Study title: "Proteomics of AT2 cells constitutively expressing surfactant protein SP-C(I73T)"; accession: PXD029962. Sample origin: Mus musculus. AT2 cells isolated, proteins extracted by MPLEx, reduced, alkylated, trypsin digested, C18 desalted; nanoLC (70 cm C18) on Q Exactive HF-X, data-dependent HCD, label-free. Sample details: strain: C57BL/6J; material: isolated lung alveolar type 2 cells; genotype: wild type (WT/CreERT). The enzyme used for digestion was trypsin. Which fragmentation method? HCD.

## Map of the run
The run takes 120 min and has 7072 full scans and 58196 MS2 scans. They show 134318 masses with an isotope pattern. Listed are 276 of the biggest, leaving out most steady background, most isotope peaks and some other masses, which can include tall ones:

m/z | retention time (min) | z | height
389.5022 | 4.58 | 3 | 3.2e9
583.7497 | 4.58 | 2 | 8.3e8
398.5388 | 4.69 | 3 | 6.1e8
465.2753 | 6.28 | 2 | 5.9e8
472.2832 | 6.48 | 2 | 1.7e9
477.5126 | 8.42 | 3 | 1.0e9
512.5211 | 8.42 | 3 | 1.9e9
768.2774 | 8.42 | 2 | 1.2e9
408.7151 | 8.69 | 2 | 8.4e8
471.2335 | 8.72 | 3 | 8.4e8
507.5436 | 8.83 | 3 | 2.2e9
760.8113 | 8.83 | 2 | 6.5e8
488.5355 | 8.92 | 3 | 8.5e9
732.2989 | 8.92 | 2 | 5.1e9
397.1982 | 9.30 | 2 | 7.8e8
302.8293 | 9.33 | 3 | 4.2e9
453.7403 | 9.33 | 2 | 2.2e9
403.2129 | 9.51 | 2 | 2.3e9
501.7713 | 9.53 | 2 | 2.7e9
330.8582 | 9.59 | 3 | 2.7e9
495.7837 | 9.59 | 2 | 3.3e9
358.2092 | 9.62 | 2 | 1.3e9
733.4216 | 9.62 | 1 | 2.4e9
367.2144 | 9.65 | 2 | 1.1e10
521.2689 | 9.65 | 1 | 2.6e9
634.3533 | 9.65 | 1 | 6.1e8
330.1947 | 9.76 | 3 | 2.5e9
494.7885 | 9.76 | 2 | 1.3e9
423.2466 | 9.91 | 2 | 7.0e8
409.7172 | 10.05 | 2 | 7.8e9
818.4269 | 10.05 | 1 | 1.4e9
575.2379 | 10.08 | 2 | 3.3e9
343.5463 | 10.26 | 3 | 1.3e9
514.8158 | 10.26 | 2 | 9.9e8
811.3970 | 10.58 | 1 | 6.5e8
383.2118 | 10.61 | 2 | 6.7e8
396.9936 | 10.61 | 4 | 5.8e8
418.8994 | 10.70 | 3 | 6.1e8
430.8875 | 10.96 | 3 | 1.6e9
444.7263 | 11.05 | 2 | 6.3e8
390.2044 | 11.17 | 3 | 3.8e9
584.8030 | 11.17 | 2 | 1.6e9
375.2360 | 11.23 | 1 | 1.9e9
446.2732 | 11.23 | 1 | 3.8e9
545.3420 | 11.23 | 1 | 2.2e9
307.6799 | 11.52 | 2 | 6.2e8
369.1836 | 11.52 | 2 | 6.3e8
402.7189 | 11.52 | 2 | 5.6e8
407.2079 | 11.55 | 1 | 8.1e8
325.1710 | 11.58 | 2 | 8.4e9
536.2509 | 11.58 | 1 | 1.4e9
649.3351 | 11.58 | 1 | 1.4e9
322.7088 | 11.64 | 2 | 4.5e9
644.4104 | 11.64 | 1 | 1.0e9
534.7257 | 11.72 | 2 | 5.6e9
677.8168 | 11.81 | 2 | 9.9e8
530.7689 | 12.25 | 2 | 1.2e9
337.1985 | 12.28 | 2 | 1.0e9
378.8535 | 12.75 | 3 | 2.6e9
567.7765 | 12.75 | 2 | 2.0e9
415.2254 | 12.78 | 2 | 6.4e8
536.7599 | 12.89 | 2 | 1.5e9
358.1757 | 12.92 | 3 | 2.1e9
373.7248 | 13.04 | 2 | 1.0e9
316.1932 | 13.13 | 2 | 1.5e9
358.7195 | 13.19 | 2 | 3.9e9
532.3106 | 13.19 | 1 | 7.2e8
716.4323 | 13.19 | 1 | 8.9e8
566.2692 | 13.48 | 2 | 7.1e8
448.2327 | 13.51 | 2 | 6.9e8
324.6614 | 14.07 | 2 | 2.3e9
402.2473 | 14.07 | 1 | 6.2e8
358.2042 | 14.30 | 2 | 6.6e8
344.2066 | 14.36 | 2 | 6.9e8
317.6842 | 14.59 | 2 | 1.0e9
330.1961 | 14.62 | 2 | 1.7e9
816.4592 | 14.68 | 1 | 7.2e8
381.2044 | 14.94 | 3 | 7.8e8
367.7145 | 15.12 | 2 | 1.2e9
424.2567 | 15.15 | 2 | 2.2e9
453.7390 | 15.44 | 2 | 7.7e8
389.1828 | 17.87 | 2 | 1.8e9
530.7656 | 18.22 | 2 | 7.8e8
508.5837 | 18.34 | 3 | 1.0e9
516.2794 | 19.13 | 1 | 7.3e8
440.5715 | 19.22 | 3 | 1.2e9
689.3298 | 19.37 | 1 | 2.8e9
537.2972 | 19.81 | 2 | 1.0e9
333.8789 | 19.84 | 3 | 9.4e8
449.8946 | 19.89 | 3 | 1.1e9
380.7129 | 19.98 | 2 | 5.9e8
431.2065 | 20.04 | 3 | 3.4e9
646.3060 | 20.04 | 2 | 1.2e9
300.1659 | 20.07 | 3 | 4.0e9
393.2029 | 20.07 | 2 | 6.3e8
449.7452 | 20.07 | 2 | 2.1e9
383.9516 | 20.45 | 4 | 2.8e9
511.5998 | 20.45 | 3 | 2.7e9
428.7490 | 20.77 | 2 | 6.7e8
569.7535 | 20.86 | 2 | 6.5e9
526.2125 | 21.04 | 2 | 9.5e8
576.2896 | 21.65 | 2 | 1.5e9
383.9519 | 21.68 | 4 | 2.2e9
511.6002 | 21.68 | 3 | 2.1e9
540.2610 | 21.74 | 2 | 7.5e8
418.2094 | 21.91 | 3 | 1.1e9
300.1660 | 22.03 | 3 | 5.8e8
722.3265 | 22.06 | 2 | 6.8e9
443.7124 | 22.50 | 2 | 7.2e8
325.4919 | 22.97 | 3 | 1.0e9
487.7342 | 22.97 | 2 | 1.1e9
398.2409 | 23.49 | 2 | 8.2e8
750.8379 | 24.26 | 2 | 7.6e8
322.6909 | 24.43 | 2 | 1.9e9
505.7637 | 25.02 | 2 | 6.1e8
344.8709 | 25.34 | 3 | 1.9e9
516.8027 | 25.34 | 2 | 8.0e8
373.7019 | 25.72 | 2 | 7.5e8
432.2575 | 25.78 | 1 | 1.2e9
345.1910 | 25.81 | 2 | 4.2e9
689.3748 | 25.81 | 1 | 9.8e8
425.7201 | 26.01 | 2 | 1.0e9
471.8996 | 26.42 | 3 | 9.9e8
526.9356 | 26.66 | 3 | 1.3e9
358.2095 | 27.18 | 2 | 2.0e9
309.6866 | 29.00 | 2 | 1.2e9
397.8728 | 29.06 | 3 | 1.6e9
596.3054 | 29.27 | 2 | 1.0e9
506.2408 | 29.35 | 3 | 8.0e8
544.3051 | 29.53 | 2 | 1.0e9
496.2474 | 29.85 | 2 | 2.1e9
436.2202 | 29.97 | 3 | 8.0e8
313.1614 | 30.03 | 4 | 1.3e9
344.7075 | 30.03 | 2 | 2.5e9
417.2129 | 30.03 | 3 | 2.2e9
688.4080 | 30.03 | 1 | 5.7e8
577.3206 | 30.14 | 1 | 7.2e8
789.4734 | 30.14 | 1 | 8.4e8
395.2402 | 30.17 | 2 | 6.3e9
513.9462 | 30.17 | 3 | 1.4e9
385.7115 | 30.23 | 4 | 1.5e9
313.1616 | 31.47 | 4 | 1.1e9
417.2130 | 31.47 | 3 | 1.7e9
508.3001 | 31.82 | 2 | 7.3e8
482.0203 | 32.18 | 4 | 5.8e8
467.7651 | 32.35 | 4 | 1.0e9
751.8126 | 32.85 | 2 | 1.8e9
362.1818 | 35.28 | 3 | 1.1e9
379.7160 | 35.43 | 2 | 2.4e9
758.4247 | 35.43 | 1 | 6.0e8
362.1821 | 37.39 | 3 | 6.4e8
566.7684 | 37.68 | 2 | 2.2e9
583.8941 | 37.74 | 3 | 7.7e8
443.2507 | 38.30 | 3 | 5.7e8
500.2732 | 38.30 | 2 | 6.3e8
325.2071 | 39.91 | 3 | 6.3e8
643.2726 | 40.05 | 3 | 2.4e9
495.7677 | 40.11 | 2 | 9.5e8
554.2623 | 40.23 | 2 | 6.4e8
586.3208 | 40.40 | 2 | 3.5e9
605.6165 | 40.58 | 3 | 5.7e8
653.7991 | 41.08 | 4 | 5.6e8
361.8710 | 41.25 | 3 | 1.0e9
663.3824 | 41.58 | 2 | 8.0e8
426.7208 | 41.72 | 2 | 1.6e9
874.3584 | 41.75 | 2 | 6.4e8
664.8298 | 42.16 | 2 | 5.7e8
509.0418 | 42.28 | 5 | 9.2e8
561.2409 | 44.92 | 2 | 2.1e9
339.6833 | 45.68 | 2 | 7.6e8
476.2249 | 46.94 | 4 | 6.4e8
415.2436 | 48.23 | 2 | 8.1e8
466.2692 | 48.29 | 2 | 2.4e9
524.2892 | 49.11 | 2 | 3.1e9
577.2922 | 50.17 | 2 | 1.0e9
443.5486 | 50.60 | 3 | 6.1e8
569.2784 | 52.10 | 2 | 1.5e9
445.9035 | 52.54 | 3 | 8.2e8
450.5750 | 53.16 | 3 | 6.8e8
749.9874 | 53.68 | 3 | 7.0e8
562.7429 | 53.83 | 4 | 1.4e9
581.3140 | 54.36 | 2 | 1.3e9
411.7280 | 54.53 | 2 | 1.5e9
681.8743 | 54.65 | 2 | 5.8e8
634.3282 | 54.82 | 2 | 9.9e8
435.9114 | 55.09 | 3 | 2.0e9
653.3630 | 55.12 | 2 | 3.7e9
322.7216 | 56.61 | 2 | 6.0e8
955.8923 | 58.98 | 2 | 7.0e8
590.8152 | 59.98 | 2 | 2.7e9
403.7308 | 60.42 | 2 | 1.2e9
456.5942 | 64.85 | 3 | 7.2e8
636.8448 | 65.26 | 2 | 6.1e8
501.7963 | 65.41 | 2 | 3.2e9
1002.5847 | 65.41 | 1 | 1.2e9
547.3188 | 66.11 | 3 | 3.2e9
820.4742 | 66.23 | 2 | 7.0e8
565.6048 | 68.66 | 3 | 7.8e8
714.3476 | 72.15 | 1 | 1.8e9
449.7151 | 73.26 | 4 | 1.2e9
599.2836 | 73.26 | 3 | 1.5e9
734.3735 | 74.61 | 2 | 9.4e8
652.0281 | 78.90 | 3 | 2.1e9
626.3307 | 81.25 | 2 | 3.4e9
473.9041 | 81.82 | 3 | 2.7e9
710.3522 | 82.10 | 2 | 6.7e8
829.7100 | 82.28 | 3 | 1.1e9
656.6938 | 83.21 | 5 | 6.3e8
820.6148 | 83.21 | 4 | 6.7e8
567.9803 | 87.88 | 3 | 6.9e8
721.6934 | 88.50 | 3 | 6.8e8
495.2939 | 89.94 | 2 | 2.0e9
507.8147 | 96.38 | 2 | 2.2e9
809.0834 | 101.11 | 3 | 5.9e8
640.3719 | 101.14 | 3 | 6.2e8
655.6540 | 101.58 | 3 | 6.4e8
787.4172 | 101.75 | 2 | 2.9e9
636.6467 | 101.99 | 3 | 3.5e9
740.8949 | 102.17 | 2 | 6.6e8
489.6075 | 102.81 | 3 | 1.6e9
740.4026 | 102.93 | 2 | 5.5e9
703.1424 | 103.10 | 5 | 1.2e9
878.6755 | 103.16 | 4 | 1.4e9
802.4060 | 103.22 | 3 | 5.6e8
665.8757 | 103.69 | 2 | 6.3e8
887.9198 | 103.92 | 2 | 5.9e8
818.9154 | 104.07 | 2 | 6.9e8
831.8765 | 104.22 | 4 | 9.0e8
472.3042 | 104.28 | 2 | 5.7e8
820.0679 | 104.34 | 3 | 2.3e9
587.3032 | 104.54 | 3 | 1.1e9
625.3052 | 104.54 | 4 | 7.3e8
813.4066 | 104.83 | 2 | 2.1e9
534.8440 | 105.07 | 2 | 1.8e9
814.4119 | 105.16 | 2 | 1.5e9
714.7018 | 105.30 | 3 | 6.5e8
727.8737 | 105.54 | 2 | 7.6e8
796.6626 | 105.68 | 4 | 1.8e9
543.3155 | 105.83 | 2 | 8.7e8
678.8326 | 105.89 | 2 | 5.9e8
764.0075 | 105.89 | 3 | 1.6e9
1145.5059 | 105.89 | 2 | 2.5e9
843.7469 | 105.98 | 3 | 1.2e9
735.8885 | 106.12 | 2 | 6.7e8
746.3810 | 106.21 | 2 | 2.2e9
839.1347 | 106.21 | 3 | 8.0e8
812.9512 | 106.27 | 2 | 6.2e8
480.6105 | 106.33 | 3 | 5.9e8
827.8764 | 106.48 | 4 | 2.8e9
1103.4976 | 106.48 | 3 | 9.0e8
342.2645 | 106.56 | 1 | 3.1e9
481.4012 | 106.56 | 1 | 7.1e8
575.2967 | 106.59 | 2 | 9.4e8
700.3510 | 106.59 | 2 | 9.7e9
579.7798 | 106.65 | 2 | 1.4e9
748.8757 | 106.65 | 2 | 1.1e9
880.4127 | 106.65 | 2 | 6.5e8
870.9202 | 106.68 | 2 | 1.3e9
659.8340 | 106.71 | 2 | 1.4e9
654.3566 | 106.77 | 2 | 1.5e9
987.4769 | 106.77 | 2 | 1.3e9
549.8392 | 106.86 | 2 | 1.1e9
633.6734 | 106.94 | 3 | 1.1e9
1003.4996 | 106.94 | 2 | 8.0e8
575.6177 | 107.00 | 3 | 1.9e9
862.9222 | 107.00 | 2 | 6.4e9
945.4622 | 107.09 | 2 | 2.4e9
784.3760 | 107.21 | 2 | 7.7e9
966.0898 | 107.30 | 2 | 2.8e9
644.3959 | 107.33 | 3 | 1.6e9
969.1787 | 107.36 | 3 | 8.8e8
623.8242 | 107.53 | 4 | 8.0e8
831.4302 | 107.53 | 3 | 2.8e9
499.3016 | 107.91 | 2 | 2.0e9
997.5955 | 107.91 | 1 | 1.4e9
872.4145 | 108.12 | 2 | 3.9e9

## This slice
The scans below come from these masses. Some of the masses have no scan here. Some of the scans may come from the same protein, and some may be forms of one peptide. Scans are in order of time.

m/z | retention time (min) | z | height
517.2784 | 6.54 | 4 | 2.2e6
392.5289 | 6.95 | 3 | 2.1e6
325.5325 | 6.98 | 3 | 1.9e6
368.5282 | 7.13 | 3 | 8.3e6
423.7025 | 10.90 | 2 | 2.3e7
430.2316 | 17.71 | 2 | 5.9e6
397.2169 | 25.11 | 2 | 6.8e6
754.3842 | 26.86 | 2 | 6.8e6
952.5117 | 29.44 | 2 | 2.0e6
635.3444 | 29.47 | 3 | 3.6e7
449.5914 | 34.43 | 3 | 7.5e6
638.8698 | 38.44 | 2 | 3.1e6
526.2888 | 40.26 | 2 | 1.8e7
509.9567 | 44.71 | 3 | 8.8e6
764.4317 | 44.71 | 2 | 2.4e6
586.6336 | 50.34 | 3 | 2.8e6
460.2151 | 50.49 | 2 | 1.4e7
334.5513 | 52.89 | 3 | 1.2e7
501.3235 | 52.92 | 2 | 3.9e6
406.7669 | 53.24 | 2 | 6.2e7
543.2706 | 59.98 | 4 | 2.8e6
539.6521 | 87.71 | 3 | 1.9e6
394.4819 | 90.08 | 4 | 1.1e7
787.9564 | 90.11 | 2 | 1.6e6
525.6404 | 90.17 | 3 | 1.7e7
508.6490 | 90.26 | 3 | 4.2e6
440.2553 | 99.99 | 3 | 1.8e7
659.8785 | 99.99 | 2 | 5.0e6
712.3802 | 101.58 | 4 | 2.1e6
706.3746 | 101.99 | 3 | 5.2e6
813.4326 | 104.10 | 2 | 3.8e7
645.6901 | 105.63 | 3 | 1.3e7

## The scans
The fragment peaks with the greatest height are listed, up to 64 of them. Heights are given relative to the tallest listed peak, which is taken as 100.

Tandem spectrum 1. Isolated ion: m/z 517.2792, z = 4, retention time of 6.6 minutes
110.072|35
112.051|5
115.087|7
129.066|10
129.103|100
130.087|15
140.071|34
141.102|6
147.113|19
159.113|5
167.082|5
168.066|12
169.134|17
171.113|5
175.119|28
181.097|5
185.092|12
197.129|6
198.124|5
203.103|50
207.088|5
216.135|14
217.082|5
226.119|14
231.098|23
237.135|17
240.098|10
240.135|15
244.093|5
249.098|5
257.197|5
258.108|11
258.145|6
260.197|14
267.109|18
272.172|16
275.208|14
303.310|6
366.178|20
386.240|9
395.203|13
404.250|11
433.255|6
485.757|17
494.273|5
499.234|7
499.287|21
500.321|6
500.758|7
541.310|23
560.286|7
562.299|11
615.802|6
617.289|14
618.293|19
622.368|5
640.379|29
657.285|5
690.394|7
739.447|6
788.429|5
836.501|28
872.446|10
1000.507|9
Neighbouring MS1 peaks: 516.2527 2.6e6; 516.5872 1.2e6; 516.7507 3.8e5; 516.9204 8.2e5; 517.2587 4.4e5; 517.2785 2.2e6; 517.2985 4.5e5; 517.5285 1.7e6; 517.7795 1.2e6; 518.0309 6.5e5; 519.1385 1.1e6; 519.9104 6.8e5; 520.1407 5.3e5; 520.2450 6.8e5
Likeliest peptide: TESKKPQSSEQPVVHEKK 90%
Matched peaks: 110.072: immonium H, 129.103: y1-H2O+, 130.087: y1-NH3+, 147.113: y1+, 203.103: a2+, 231.098: b2+, 257.197: y2-H2O+, 275.208: y2+, 366.178: internal-VHE, 386.240: y3-H2O+, 395.203: internal-HEK, 404.250: y3+, 433.255: internal-PVVH, 494.273: internal-VHEK, 541.310: y4+, 562.299: internal-PVVHE, 615.802: b11++, 622.368: y5-H2O+, 640.379: y5+, 657.285: internal-PQSSEQ, 690.394: internal-PVVHEK, 739.447: y6+, 836.501: y7+

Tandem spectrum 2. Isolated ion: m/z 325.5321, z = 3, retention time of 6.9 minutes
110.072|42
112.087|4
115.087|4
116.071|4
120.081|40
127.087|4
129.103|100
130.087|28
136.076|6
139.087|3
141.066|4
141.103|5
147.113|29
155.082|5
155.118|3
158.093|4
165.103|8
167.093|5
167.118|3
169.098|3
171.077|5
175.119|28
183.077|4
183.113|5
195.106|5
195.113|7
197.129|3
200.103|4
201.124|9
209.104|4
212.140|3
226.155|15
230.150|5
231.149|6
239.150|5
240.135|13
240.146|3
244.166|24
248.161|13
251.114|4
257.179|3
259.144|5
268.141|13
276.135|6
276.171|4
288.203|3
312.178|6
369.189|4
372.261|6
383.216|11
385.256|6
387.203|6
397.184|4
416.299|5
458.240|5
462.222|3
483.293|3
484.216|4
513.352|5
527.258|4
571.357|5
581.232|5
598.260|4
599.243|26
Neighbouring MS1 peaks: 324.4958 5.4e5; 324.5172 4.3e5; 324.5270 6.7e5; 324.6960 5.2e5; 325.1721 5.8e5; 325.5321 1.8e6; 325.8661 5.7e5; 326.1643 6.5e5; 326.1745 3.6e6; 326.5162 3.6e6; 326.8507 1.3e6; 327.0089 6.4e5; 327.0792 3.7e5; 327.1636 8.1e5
Likeliest peptide: KFQAQKPK 99%
Matched peaks: 120.081: immonium F, 129.103: y1-H2O+, 130.087: y1-NH3+, 147.113: y1+, 226.155: y2-H2O+, 244.166: y2+, 259.144: b2-NH3+, 276.171: b2+, 372.261: y3+, 387.203: b3-NH3+, 458.240: b4-NH3+, 483.293: y4-NH3+, 571.357: y5+

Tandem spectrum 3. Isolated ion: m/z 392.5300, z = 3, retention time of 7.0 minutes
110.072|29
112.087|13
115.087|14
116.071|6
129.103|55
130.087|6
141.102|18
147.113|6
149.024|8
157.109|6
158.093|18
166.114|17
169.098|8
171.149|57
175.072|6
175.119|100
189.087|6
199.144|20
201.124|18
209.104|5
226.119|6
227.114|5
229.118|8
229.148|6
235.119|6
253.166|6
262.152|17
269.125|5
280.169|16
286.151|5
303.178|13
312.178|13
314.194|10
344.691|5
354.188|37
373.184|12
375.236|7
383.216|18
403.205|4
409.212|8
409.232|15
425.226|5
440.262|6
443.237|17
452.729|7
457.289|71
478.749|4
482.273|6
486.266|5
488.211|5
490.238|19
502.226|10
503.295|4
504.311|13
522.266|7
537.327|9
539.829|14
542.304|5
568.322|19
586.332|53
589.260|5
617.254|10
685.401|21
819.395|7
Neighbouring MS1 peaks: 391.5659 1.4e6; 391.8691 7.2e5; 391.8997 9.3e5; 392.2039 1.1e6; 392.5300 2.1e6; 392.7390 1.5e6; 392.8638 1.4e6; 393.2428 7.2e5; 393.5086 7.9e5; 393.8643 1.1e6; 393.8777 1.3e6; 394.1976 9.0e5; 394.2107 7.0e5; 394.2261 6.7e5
Likeliest peptide: DSREEVERR 99%
Matched peaks: 112.087: immonium R-NH3, 157.109: y1-H2O+, 158.093: y1-NH3+, 166.114: y2++, 175.072: a2+, 175.119: y1+, 280.169: y4++, 314.194: y2-NH3+, 344.691: y5++, 354.188: y8+++, 373.184: internal-SRE, 409.212: y6++, 443.237: y3-NH3+, 478.749: y7-NH3++, 488.211: b4+, 502.226: internal-SREE, 522.266: y8-NH3++, 542.304: y4-NH3+, 589.260: a5+, 617.254: b5+

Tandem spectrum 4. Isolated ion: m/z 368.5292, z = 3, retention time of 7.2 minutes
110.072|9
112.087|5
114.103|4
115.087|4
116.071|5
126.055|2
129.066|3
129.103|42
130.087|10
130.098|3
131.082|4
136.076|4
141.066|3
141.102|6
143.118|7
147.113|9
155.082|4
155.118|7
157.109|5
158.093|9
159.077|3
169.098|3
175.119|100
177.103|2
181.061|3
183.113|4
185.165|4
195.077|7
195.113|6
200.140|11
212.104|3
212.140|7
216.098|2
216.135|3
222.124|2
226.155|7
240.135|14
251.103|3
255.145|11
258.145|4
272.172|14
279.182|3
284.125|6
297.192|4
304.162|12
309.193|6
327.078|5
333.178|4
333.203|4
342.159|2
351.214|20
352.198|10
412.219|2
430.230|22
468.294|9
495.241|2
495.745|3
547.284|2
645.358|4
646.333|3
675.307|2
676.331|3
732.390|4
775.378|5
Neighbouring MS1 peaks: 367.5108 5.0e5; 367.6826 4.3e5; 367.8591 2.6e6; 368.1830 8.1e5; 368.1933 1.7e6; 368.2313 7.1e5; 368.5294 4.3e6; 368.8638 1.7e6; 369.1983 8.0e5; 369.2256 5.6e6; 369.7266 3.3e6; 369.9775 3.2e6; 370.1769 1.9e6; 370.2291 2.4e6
Likeliest peptide: NIGSSSKPGEK 90%
Matched peaks: 129.103: y1-H2O+, 130.087: y1-NH3+, 147.113: y1+, 200.140: a2+, 258.145: y2-H2O+, 333.178: y3+, 412.219: y4-H2O+, 430.230: y4+, 645.358: y6+, 732.390: y7+

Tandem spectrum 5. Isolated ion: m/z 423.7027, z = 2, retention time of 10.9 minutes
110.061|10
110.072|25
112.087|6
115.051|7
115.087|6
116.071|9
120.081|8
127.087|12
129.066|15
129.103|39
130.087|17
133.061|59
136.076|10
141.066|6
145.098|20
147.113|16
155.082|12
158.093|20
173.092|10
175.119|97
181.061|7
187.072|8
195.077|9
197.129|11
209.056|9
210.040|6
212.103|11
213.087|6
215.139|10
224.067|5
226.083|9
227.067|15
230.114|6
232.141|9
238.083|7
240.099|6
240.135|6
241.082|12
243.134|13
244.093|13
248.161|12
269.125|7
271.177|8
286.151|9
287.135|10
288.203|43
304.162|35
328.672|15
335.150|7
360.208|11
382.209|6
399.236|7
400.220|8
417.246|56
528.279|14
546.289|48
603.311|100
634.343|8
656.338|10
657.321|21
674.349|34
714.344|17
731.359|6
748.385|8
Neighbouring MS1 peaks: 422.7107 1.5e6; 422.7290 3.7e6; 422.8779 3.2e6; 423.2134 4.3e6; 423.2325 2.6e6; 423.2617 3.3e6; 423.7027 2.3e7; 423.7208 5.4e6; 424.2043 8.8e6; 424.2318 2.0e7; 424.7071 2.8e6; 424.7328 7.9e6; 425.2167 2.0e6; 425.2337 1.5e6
Likeliest peptide: DQGELER 98%
Matched peaks: 112.087: immonium R-NH3, 158.093: y1-NH3+, 175.119: y1+, 187.072: internal-GE, 215.139: internal-EL-CO, 226.083: b2-H2O+, 227.067: b2-NH3+, 243.134: internal-EL, 244.093: b2+, 286.151: y2-H2O+, 287.135: y2-NH3+, 304.162: y2+, 399.236: y3-H2O+, 400.220: y3-NH3+, 417.246: y3+, 528.279: y4-H2O+, 546.289: y4+, 603.311: y5+, 714.344: y6-NH3+

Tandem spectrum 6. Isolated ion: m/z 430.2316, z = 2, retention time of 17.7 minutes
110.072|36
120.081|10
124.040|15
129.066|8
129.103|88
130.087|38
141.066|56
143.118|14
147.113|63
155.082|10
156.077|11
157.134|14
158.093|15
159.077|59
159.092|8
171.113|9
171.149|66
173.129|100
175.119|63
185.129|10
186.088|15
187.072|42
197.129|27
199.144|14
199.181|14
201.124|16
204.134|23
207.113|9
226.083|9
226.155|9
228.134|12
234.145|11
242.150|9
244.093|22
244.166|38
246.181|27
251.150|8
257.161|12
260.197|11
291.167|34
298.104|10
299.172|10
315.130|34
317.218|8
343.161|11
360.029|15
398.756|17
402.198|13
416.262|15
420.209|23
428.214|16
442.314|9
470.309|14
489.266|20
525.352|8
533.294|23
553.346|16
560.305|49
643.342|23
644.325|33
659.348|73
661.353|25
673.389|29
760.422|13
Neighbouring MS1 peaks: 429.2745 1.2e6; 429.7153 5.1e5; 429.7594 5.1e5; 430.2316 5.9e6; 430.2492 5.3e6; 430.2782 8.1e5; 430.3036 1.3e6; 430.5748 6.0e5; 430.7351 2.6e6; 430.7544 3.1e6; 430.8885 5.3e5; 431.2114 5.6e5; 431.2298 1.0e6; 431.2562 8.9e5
Likeliest peptide: GELANEVK 99%
Matched peaks: 129.103: y1-H2O+, 130.087: y1-NH3+, 147.113: y1+, 159.077: a2+, 187.072: b2+, 246.181: y2+, 299.172: internal-LAN, 315.130: internal-ANE, 343.161: internal-NEV, 428.214: internal-ELAN, 489.266: y4+, 560.305: y5+, 673.389: y6+

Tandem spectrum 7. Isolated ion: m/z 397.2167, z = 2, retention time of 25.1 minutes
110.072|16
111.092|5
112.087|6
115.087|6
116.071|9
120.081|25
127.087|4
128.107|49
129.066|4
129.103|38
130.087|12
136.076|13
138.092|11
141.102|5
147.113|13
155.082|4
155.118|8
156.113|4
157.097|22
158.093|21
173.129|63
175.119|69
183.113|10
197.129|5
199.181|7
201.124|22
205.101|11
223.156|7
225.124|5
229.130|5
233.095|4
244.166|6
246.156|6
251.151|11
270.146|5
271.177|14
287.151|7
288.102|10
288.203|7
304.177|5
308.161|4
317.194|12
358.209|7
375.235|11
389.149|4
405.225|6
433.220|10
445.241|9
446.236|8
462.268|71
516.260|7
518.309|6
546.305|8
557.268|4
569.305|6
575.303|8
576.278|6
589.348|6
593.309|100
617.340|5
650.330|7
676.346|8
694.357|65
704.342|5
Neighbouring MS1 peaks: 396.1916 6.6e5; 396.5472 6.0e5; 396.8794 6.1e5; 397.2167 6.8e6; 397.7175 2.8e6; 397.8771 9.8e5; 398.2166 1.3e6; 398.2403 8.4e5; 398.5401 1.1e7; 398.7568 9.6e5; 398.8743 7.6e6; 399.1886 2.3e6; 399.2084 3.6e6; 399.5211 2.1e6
Likeliest peptide: VTMSSIR 99%
Matched peaks: 112.087: immonium R-NH3, 158.093: y1-NH3+, 173.129: a2+, 175.119: y1+, 183.113: b2-H2O+, 201.124: b2+, 205.101: internal-TM-CO, 233.095: internal-TM, 271.177: y2-NH3+, 288.203: y2+, 358.209: y3-NH3+, 375.235: y3+, 445.241: y4-NH3+, 462.268: y4+, 575.303: y5-H2O+, 576.278: y5-NH3+, 593.309: y5+, 676.346: y6-H2O+, 694.357: y6+

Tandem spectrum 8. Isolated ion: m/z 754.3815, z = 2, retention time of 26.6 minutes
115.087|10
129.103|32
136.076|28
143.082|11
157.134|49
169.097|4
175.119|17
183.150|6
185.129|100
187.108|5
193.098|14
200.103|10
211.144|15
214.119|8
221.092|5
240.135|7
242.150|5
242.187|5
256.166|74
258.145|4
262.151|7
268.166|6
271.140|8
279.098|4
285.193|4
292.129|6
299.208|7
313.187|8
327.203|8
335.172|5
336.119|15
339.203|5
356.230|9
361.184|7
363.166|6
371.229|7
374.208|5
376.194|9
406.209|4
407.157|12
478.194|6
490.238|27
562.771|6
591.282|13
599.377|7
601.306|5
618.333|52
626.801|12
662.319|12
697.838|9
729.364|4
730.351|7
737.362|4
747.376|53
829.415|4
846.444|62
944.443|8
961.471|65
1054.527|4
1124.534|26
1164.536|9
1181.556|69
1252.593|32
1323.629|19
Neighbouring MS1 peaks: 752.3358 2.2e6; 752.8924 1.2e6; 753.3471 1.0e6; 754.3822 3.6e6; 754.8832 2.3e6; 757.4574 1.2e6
Likeliest peptide: LAAAGYDVEKNNSR 99%
Matched peaks: 115.087: internal-AA-CO, 136.076: immonium Y, 143.082: internal-AA, 157.134: a2+, 175.119: y1+, 185.129: b2+, 193.098: internal-GY-CO, 200.103: internal-AAG, 214.119: internal-AAA, 221.092: internal-GY, 240.135: internal-EK-H2O, 256.166: b3+, 258.145: internal-EK, 262.151: y2+, 271.140: internal-AAAG, 279.098: internal-YD, 292.129: internal-AGY, 299.208: a4+, 327.203: b4+, 336.119: internal-GYD, 363.166: internal-AAGY, 376.194: y3+, 407.157: internal-AGYD, 490.238: y4+, 562.771: y9++, 591.282: y10++, 601.306: y5-NH3+, 618.333: y5+, 626.801: y11++, 662.319: b7+, 697.838: y13++, 729.364: y6-H2O+, 730.351: y6-NH3+, 747.376: y6+, 829.415: y7-NH3+, 846.444: y7+, 944.443: y8-NH3+, 961.471: y8+, 1124.534: y9+, 1164.536: y10-NH3+, 1181.556: y10+, 1252.593: y11+, 1323.629: y12+

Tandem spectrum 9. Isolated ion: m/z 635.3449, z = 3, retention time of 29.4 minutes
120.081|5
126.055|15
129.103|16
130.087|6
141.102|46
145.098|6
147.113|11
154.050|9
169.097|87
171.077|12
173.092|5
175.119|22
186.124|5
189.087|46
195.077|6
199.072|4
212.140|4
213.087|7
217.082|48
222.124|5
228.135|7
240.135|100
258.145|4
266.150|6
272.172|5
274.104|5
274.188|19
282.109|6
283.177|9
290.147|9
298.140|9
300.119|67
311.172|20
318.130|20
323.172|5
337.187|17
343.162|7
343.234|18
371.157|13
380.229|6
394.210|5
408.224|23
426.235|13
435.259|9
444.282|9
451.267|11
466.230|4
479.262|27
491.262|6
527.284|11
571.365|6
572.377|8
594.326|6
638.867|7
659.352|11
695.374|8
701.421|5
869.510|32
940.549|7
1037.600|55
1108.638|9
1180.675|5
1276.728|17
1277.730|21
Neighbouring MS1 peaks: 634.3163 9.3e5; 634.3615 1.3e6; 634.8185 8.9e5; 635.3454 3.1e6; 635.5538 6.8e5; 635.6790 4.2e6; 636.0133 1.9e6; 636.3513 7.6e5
Likeliest peptide: SETAPAAPAAPAPAEKTPVK 99%
Matched peaks: 129.103: y1-H2O+, 130.087: y1-NH3+, 147.113: y1+, 189.087: a2+, 199.072: b2-H2O+, 217.082: b2+, 240.135: internal-APA, 266.150: internal-PAP, 298.140: internal-PAE, 300.119: b3-H2O+, 311.172: internal-APAA, 318.130: b3+, 337.187: internal-PAAP, 343.234: y3+, 371.157: b4-H2O+, 408.224: internal-PAAPA, 426.235: internal-PAEK, 435.259: y8++, 444.282: y4+, 466.230: internal-PAPAE, 479.262: internal-PAAPAA, 527.284: internal-PAEKT, 572.377: y5+, 594.326: internal-PAPAEK, 638.867: y13++, 701.421: y6+, 869.510: y8+, 940.549: y9+, 1037.600: y10+, 1108.638: y11+, 1276.728: y13+, 1277.730: y13+ isotope

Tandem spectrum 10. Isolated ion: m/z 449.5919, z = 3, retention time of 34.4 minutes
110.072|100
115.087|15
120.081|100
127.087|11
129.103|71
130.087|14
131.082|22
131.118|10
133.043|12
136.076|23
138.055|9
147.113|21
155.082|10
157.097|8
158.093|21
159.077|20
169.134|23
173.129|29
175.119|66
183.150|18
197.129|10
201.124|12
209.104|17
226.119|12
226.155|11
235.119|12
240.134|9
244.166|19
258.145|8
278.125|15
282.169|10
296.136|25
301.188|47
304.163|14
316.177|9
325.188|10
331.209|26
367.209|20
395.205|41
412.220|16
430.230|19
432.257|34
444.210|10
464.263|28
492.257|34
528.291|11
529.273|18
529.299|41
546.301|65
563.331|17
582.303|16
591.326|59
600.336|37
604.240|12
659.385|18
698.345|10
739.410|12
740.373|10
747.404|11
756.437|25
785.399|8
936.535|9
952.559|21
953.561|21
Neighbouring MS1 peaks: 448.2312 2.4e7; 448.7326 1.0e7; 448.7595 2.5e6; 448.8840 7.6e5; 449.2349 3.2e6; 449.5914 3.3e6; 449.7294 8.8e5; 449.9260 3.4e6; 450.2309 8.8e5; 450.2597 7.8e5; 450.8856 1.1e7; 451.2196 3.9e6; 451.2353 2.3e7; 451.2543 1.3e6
Likeliest peptide: VSAHPVPLNTGVR 99%
Matched peaks: 110.072: immonium H, 158.093: y1-NH3+, 175.119: y1+, 240.134: b3-H2O+, 258.145: b3+, 278.125: internal-SAH-H2O, 296.136: internal-SAH, 325.188: internal-PLN, 331.209: y3+, 367.209: a4+, 395.205: b4+, 432.257: y4+, 464.263: a5+, 492.257: b5+, 528.291: y5-H2O+, 529.273: y5-NH3+, 546.301: y5+, 563.331: a6+, 591.326: b6+, 659.385: y6+, 739.410: y7-NH3+, 756.437: y7+, 952.559: y9+, 953.561: y9+ isotope

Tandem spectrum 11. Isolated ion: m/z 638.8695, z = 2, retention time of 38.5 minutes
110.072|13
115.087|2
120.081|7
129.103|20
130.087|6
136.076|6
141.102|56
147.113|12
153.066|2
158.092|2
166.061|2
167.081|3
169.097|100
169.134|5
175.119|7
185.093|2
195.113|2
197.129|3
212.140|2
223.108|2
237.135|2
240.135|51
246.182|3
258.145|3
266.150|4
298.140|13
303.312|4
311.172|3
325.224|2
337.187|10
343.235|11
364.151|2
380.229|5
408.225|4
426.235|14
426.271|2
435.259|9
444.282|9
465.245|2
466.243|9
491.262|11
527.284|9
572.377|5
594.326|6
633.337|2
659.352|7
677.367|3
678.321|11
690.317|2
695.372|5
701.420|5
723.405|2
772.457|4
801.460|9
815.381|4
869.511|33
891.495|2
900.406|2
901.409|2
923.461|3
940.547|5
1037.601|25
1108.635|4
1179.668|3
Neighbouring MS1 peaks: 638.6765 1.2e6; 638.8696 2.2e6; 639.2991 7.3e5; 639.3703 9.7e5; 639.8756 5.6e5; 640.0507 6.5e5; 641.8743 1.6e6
Relative to scan 9, the neutral mass is about 627.29 Da lighter. The peaks in common include scan 9's y4+, y5+, y6+, y8+, y8++, y9+, y10+ and y11+.
Likeliest peptide: PAAPAPAEKTPVK 99%
Matched peaks: 129.103: y1-H2O+, 130.087: y1-NH3+, 141.102: a2+, 147.113: y1+, 169.097: b2+, 169.134: internal-PV-CO, 197.129: internal-PV, 212.140: a3+, 240.135: b3+, 246.182: y2+, 258.145: internal-EK, 266.150: internal-PAP, 298.140: internal-PAE, 311.172: internal-AAPA, 325.224: y3-H2O+, 337.187: b4+, 343.235: y3+, 380.229: a5+, 408.225: b5+, 426.235: internal-PAEK, 426.271: y4-H2O+, 435.259: y8++, 444.282: y4+, 527.284: internal-PAEKT, 572.377: y5+, 594.326: internal-PAPAEK, 701.420: y6+, 772.457: y7+, 869.511: y8+, 940.547: y9+, 1037.601: y10+, 1108.635: y11+, 1179.668: y12+

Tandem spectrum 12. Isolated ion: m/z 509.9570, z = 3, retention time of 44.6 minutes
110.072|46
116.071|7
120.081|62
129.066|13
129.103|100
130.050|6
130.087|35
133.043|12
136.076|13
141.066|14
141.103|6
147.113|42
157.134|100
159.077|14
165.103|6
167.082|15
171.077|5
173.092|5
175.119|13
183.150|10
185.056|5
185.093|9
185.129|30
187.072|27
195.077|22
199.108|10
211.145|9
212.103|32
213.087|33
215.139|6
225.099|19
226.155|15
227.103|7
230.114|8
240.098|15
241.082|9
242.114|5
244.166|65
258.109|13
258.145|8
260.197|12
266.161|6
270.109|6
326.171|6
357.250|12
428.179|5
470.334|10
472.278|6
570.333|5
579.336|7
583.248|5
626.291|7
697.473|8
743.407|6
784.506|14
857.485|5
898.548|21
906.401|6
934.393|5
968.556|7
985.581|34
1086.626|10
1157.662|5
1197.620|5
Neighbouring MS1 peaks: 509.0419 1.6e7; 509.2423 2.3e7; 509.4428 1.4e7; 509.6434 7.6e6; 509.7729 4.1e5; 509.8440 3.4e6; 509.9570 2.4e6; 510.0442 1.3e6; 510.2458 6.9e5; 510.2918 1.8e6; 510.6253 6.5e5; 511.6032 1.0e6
Likeliest peptide: ALADATSNSARPLLK 99%
Matched peaks: 129.103: y1-H2O+, 130.087: y1-NH3+, 147.113: y1+, 157.134: a2+, 185.129: b2+, 258.109: internal-ADA, 260.197: y2+, 470.334: y4+, 570.333: y11-H2O++, 579.336: y11++, 697.473: y6+, 784.506: y7+, 898.548: y8+, 968.556: y9-NH3+, 985.581: y9+, 1086.626: y10+, 1157.662: y11+

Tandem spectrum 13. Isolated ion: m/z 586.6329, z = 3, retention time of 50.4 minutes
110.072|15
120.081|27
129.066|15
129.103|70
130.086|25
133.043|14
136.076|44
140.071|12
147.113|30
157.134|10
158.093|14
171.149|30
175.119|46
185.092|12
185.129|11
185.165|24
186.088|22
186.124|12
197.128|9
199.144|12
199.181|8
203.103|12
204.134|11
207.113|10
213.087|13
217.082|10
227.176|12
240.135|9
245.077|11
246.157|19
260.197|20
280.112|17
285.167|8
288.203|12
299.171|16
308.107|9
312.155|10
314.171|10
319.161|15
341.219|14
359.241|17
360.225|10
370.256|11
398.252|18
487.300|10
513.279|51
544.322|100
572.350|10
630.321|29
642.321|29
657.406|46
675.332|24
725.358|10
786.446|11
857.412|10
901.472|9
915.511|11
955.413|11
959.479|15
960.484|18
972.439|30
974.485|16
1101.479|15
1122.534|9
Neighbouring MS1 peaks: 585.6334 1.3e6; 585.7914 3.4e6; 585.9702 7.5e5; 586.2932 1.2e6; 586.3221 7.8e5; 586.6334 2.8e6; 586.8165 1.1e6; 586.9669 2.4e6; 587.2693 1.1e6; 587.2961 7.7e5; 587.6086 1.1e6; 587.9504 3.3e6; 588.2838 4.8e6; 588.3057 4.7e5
Likeliest peptide: RQLDETNDELGQIAR 99%
Matched peaks: 158.093: y1-NH3+, 175.119: y1+, 246.157: y2+, 285.167: b2+, 299.171: internal-LGQ, 359.241: y3+, 370.256: a3+, 398.252: b3+, 487.300: y4+, 513.279: b4+, 544.322: y5+, 642.321: b5+, 657.406: y6+, 725.358: b6-H2O+, 786.446: y7+, 857.412: b7+, 901.472: y8+, 955.413: b8-NH3+, 972.439: b8+, 1101.479: b9+

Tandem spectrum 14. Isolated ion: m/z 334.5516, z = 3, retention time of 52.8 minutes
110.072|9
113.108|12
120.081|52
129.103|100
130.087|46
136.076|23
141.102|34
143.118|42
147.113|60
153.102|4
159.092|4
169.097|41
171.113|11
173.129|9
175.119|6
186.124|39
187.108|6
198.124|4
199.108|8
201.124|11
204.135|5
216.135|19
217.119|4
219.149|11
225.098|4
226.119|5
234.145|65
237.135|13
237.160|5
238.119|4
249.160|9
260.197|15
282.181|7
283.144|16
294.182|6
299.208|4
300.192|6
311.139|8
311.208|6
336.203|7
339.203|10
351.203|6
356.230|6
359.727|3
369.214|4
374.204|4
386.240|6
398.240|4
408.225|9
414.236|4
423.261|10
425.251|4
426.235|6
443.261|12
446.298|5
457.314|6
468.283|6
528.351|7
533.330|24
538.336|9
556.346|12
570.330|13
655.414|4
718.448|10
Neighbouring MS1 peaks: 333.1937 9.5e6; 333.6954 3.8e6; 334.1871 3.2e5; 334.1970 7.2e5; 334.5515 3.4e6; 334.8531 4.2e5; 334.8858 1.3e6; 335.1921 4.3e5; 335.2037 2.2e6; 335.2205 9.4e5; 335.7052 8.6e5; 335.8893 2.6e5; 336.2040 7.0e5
Likeliest peptide: LGLK[Carbamidomethyl]SLVSK 90%
Matched peaks: 129.103: y1-H2O+, 130.087: y1-NH3+, 143.118: a2+, 147.113: y1+, 153.102: b2-H2O+, 171.113: b2+, 216.135: y2-H2O+, 217.119: y2-NH3+, 234.145: y2+, 282.181: internal-SLV-H2O, 300.192: internal-SLV, 356.230: internal-GLK[Carbamidomethyl], 359.727: y6++, 386.240: internal-LK[Carbamidomethyl]S, 443.261: internal-GLK[Carbamidomethyl]S, 446.298: y4+, 528.351: a5+, 533.330: y5+, 538.336: b5-H2O+, 556.346: b5+, 718.448: y6+

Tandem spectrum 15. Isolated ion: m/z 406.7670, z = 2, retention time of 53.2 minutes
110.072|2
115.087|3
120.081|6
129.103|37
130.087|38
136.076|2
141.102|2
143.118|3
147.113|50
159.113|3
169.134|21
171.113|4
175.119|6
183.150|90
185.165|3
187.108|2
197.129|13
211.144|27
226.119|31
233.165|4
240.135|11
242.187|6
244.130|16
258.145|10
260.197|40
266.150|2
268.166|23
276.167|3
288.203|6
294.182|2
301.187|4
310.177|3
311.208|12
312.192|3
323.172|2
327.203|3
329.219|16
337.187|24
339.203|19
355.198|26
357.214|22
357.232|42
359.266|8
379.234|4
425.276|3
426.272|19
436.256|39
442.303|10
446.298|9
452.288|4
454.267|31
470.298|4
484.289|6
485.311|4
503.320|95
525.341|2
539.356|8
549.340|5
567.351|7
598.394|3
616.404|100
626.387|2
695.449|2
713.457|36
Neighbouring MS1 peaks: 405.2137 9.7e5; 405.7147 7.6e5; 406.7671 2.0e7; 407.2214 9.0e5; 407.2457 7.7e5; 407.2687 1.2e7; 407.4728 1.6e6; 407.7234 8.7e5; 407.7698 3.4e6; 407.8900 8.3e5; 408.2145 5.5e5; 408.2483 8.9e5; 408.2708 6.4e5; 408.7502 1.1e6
Likeliest peptide: VPLGSVIK 99%
Matched peaks: 129.103: y1-H2O+, 130.087: y1-NH3+, 143.118: internal-LG-CO, 147.113: y1+, 159.113: internal-SV-CO, 169.134: a2+, 171.113: internal-LG, 183.150: internal-PL-CO, 187.108: internal-SV, 197.129: b2+, 211.144: internal-PL, 226.119: internal-GSV-H2O, 240.135: internal-LGS-H2O, 242.187: y2-H2O+, 244.130: internal-GSV, 258.145: internal-LGS, 260.197: y2+, 268.166: internal-PLG, 355.198: internal-PLGS, 357.214: internal-LGSV, 357.232: y7++, 359.266: y3+, 426.272: a5+, 436.256: b5-H2O+, 446.298: y4+, 454.267: b5+, 485.311: y5-H2O+, 503.320: y5+, 567.351: internal-PLGSVI, 598.394: y6-H2O+, 616.404: y6+, 695.449: y7-H2O+, 713.457: y7+

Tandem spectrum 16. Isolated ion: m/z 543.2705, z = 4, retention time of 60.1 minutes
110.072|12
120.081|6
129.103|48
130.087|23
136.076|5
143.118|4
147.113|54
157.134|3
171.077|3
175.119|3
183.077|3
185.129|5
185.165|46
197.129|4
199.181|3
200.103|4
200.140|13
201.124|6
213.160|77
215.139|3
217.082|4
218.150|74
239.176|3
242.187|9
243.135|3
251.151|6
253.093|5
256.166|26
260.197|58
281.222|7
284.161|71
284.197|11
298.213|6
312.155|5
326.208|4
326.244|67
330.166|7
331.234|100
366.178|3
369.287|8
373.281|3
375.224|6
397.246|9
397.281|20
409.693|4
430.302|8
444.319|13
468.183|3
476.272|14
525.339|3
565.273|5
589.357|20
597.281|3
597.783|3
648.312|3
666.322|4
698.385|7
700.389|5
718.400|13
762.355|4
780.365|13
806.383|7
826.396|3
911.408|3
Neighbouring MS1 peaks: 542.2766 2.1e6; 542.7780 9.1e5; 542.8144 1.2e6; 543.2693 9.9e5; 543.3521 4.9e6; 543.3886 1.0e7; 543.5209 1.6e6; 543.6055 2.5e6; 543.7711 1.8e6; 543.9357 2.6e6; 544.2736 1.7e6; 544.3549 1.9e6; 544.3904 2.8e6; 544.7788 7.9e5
Likeliest peptide: ERDILAHENDNLQEQFAK 60%
Matched peaks: 110.072: immonium H, 120.081: immonium F, 129.103: y1-H2O+, 130.087: y1-NH3+, 147.113: y1+, 200.140: y2-H2O+, 201.124: y2-NH3+, 218.150: y2+, 597.281: b10++, 597.783: b10++ isotope, 698.385: b6+

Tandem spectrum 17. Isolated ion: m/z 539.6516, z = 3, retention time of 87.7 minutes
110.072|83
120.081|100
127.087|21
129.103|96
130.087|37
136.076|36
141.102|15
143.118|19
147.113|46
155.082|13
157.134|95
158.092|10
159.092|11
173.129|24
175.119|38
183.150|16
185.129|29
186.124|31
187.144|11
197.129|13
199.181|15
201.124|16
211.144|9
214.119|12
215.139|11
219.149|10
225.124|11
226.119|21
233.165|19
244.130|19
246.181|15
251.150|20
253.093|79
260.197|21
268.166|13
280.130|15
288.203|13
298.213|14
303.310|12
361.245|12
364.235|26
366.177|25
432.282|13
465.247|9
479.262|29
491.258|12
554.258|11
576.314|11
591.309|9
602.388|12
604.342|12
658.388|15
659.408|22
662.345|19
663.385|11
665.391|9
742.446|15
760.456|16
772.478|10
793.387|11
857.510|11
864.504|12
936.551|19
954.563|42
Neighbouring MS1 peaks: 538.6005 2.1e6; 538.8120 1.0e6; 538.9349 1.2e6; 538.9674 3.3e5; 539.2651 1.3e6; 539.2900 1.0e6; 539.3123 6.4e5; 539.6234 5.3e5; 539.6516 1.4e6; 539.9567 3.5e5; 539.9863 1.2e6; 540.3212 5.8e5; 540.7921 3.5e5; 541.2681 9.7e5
Likeliest peptide: AILLHDPPTGGLATLK 99%
Matched peaks: 110.072: immonium H, 129.103: y1-H2O+, 130.087: y1-NH3+, 147.113: y1+, 157.134: a2+, 185.129: b2+, 260.197: y2+, 298.213: b3+, 361.245: y3+, 364.235: internal-LLH, 366.177: internal-LHD, 432.282: y4+, 479.262: internal-LLHD, 602.388: y6+, 659.408: y7+, 663.385: b6+, 742.446: y8-H2O+, 760.456: y8+, 857.510: y9+, 936.551: y10-H2O+, 954.563: y10+

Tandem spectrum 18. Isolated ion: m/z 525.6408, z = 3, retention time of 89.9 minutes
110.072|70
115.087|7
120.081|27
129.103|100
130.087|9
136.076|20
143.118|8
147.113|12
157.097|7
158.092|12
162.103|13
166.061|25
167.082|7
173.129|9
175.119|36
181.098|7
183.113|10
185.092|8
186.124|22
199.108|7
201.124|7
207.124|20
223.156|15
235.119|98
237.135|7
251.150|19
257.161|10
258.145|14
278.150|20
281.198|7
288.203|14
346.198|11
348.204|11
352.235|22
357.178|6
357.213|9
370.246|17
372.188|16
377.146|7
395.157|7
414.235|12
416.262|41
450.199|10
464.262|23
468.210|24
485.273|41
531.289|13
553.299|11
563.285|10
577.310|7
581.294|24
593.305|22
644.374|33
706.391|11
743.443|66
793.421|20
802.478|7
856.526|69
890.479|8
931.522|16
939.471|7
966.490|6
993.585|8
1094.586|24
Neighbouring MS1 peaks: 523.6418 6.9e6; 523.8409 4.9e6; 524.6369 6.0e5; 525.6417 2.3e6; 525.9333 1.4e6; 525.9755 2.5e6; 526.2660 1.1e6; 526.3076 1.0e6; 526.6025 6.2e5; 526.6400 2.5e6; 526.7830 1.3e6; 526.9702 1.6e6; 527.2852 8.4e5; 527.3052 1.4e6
Likeliest peptide: AGKLDPHLVLDQLR 99%
Matched peaks: 110.072: immonium H, 158.092: y1-NH3+, 175.119: y1+, 257.161: b3+, 288.203: y2+, 348.204: internal-PHL, 352.235: b4-H2O+, 357.178: internal-LDQ, 357.213: internal-KLD, 370.246: b4+, 414.235: internal-GKLD, 416.262: y3+, 485.273: b5+, 531.289: y4+, 644.374: y5+, 743.443: y6+, 856.526: y7+, 993.585: y8+
Likely interfering peptide: ISGLIYEETRGVLK (3+, m/z 526.64): 147.113: y1+, 201.124: b2+, 258.145: b3+, 802.478: y7+, 931.522: y8+, 1094.586: y9+

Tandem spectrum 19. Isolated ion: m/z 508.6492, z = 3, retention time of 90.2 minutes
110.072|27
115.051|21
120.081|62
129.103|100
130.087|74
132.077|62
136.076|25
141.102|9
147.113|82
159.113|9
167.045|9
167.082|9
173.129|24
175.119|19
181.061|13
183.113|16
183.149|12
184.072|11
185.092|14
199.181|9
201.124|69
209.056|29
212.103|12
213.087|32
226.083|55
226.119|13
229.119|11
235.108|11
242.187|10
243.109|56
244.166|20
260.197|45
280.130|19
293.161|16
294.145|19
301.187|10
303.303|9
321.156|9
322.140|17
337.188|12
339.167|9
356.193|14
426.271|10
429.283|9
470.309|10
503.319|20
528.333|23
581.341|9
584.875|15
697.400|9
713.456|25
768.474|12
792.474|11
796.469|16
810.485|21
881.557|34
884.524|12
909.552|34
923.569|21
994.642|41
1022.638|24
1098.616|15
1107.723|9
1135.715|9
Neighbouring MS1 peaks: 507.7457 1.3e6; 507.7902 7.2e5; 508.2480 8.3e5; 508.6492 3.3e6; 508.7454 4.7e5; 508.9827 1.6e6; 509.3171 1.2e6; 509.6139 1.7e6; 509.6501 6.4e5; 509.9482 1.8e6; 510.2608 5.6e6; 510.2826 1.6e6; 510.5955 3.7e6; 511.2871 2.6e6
Compared with scan 15, this peptide measures about 711.41 Da heavier. The peaks in common include that scan's y1+, y2+, y5+ and y7+.
Likeliest peptide: NQLISRVPLGSVIK 99%
Matched peaks: 129.103: y1-H2O+, 130.087: y1-NH3+, 147.113: y1+, 226.083: b2-NH3+, 242.187: y2-H2O+, 243.109: b2+, 260.197: y2+, 339.167: b3-NH3+, 356.193: b3+, 470.309: internal-LISR, 503.319: y5+, 528.333: y10++, 584.875: y11++, 713.456: y7+

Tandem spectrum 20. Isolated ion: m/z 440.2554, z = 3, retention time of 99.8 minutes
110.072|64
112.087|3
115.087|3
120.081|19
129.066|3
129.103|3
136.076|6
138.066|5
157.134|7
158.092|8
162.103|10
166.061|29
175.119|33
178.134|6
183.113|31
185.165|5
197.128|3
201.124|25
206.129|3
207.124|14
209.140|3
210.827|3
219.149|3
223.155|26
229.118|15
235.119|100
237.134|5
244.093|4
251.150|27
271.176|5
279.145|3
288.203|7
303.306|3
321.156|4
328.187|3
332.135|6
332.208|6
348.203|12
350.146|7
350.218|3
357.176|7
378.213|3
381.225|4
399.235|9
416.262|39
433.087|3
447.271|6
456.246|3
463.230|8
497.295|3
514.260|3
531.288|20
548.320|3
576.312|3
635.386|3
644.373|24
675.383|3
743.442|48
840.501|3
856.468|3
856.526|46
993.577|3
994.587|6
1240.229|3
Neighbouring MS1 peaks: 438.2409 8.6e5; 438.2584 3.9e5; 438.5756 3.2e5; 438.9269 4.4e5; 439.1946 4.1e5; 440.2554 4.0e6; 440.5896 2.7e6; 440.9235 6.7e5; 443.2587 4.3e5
Relative to scan 18, the neutral mass is about 256.16 Da lighter. The peaks in common include scan 18's y1+, y2+, y3+, y4+, y5+, y6+, y7+ and y8+. Shifted by that mass: scan 18's b5+ to 229.118 (b2+ here).
Likeliest peptide: LDPHLVLDQLR 99%
Matched peaks: 110.072: immonium H, 112.087: immonium R-NH3, 158.092: y1-NH3+, 175.119: y1+, 201.124: a2+, 207.124: internal-PH-CO, 223.155: internal-HL-CO, 229.118: b2+, 235.119: internal-PH, 244.093: internal-DQ, 251.150: internal-HL, 271.176: y2-NH3+, 288.203: y2+, 328.187: internal-VLD, 348.203: internal-PHL, 350.146: internal-DPH, 350.218: internal-HLV, 357.176: internal-LDQ, 399.235: y3-NH3+, 416.262: y3+, 447.271: internal-PHLV, 456.246: internal-VLDQ, 463.230: b4+, 497.295: y8++, 514.260: y4-NH3+, 531.288: y4+, 548.320: a5+, 576.312: b5+, 644.373: y5+, 675.383: b6+, 743.442: y6+, 856.526: y7+, 993.577: y8+

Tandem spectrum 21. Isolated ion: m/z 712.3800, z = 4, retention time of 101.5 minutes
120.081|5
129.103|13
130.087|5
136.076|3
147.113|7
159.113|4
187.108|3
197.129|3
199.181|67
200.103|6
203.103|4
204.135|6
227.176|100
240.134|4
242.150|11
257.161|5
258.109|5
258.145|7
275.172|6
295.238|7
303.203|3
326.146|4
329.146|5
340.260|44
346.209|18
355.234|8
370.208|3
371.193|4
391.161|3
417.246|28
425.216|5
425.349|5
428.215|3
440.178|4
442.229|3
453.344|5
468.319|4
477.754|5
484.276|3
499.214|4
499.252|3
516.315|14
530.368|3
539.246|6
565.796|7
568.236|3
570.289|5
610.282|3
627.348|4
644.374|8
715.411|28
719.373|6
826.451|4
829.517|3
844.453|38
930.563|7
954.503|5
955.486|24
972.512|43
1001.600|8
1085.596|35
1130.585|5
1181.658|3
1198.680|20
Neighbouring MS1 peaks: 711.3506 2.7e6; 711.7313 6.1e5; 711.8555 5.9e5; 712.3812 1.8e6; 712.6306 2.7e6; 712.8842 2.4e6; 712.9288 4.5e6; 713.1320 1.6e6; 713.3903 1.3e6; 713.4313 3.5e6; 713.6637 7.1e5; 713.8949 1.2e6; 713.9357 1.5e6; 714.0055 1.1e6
Likeliest peptide: TKFQDVPSAGGESVAGGGTVATALDKVVGK 90%
Matched peaks: 120.081: immonium F, 129.103: y1-H2O+, 130.087: y1-NH3+, 147.113: y1+, 187.108: y2-NH3+, 204.135: y2+, 303.203: y3+, 530.368: y5+, 719.373: b6+, 829.517: y8+, 930.563: y9+, 1001.600: y10+
Likely interfering peptide: LLLLQEAQVAAQK (2+, m/z 712.93): 227.176: b2+, 275.172: y2+, 340.260: b3+, 346.209: y3+, 417.246: y4+, 453.344: b4+, 516.315: y5+, 644.374: y6+, 715.411: y7+, 844.453: y8+, 972.512: y9+, 1085.596: y10+, 1198.680: y11+

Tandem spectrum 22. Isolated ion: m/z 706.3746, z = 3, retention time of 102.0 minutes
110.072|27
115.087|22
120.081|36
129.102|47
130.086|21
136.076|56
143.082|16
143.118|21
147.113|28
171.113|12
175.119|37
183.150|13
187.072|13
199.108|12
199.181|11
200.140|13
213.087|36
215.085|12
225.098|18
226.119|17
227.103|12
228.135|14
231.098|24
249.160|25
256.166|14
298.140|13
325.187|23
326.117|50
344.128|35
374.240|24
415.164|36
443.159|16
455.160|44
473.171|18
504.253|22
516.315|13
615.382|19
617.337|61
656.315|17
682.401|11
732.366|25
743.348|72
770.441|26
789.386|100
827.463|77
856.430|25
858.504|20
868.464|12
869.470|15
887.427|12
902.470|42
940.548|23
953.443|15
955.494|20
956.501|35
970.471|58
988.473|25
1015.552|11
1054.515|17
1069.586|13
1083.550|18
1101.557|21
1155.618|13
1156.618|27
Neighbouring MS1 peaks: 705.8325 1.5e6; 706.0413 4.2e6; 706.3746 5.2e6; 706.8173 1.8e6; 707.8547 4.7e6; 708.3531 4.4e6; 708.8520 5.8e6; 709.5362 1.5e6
Likeliest peptide: YLVAHTSDTLLLGDLNTNR isolated at M+1 99%
Matched peaks: 110.072: immonium H, 136.076: immonium Y, 175.119: y1+, 249.160: a2+, 504.253: y4+, 617.337: y5+, 732.366: y6+, 789.386: y7+, 887.427: b8+, 902.470: y8+, 970.471: b9-H2O+, 988.473: b9+, 1015.552: y9+, 1083.550: b10-H2O+, 1101.557: b10+

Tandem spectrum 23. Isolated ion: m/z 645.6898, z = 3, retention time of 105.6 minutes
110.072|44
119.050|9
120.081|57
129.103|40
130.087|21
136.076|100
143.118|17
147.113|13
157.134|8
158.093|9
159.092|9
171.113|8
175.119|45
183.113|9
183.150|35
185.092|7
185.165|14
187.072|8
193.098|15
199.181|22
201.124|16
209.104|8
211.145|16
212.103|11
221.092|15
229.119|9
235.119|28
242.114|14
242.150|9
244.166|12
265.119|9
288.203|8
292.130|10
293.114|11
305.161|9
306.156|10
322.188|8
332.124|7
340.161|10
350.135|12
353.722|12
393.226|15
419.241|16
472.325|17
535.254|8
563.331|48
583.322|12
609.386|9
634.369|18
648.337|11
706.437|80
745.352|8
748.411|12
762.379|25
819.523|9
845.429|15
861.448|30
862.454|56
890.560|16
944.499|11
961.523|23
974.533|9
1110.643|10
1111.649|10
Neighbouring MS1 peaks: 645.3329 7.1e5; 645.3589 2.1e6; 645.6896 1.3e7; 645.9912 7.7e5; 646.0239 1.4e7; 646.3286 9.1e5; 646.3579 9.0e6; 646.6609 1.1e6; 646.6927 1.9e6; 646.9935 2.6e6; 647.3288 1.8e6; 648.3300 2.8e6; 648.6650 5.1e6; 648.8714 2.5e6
Likeliest peptide: KEYGGLNVLVNNAGIAFR 99%
Matched peaks: 120.081: immonium F, 136.076: immonium Y, 143.118: internal-GL-CO, 158.093: y1-NH3+, 171.113: internal-GL, 175.119: y1+, 193.098: internal-YG-CO, 221.092: internal-YG, 242.150: internal-AGI, 265.119: internal-EY-CO, 293.114: internal-EY, 305.161: y2-NH3+, 322.188: y2+, 332.124: internal-EYG-H2O, 350.135: internal-EYG, 393.226: y3+, 535.254: b5+, 563.331: y5+, 634.369: y6+, 648.337: b6+, 745.352: b7-NH3+, 748.411: y7+, 762.379: b7+, 845.429: y8-NH3+, 861.448: b8+, 862.454: y8+, 944.499: y9-NH3+, 961.523: y9+, 974.533: b9+

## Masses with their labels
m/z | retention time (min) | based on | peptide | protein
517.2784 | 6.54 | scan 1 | TESKKPQSSEQPVVHEKK | Cast
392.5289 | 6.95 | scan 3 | DSREEVERR | Gnl1
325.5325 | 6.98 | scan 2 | KFQAQKPK | D8Ertd738e
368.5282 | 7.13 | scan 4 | NIGSSSKPGEK | Cast
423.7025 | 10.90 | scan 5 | DQGELER | Myh9
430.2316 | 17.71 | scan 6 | GELANEVK | Myh9
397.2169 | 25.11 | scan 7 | VTMSSIR | Ift172
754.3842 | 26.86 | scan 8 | LAAAGYDVEKNNSR | H1-4 (or a close relative)
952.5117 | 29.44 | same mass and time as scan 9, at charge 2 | SETAPAAPAAPAPAEKTPVK | H1-4
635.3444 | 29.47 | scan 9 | SETAPAAPAAPAPAEKTPVK | H1-4
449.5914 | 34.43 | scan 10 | VSAHPVPLNTGVR | Nmi
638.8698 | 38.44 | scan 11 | PAAPAPAEKTPVK | H1-4
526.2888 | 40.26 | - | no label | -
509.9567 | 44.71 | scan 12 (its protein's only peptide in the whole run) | ALADATSNSARPLLK | Atp11a (rests on one peptide)
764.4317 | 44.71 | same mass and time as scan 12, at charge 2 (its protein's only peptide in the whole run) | ALADATSNSARPLLK | Atp11a (rests on one peptide)
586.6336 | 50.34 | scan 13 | RQLDETNDELGQIAR | Tsga10
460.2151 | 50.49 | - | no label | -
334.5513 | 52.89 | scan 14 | LGLK[Carbamidomethyl]SLVSK | H1-4 (or a close relative)
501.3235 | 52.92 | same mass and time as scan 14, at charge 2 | LGLK[Carbamidomethyl]SLVSK | H1-4 (or a close relative)
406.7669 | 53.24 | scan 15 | VPLGSVIK | Maob
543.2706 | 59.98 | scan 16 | ERDILAHENDNLQEQFAK (uncertain) | Tsga10, if the peptide is right
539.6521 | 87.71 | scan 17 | AILLHDPPTGGLATLK | Vsig2
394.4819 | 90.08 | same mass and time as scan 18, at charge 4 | AGKLDPHLVLDQLR | Myh9 (or a close relative)
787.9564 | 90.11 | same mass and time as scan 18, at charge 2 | AGKLDPHLVLDQLR | Myh9 (or a close relative)
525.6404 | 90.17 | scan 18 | AGKLDPHLVLDQLR | Myh9 (or a close relative)
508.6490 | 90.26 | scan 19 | NQLISRVPLGSVIK | Maob
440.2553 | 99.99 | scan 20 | LDPHLVLDQLR | Myh9 (or a close relative)
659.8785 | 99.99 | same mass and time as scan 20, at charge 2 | LDPHLVLDQLR | Myh9 (or a close relative)
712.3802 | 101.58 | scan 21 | TKFQDVPSAGGESVAGGGTVATALDKVVGK | Cast
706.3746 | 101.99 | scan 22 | YLVAHTSDTLLLGDLNTNR isolated at M+1 | Ift172
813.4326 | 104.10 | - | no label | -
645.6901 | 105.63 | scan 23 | KEYGGLNVLVNNAGIAFR | Cbr3

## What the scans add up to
- Scans 1, 4 and 21: 3 peptides of Calpastatin (Cast, P51125). These scans cover residues 31-41, 113-130 and 179-208 of its 788 residues.
- Scans 5, 6, 18 and 20: 4 peptides of Myosin-9 (Myh9, Q8VDD5). These scans cover residues 203-209, 680-693 and 1227-1234 of its 1960 residues. 2 of the peptides could also come from a close relative.
- Scans 7 and 22: 2 peptides of Intraflagellar transport protein 172 homolog (Ift172, Q6VH22). These scans cover residues 368-386 and 558-564 of its 1749 residues.
- Scans 8, 9, 11 and 14: 4 peptides of Histone H1.4 (H1-4, P43274). These scans cover residues 2-21, 66-79 and 82-90 of its 219 residues. 2 of the peptides could also come from a close relative.
- Scans 15 and 19: 2 peptides of Amine oxidase [flavin-containing] B (Maob, Q8BW75). These scans cover residues 283-296 of its 520 residues.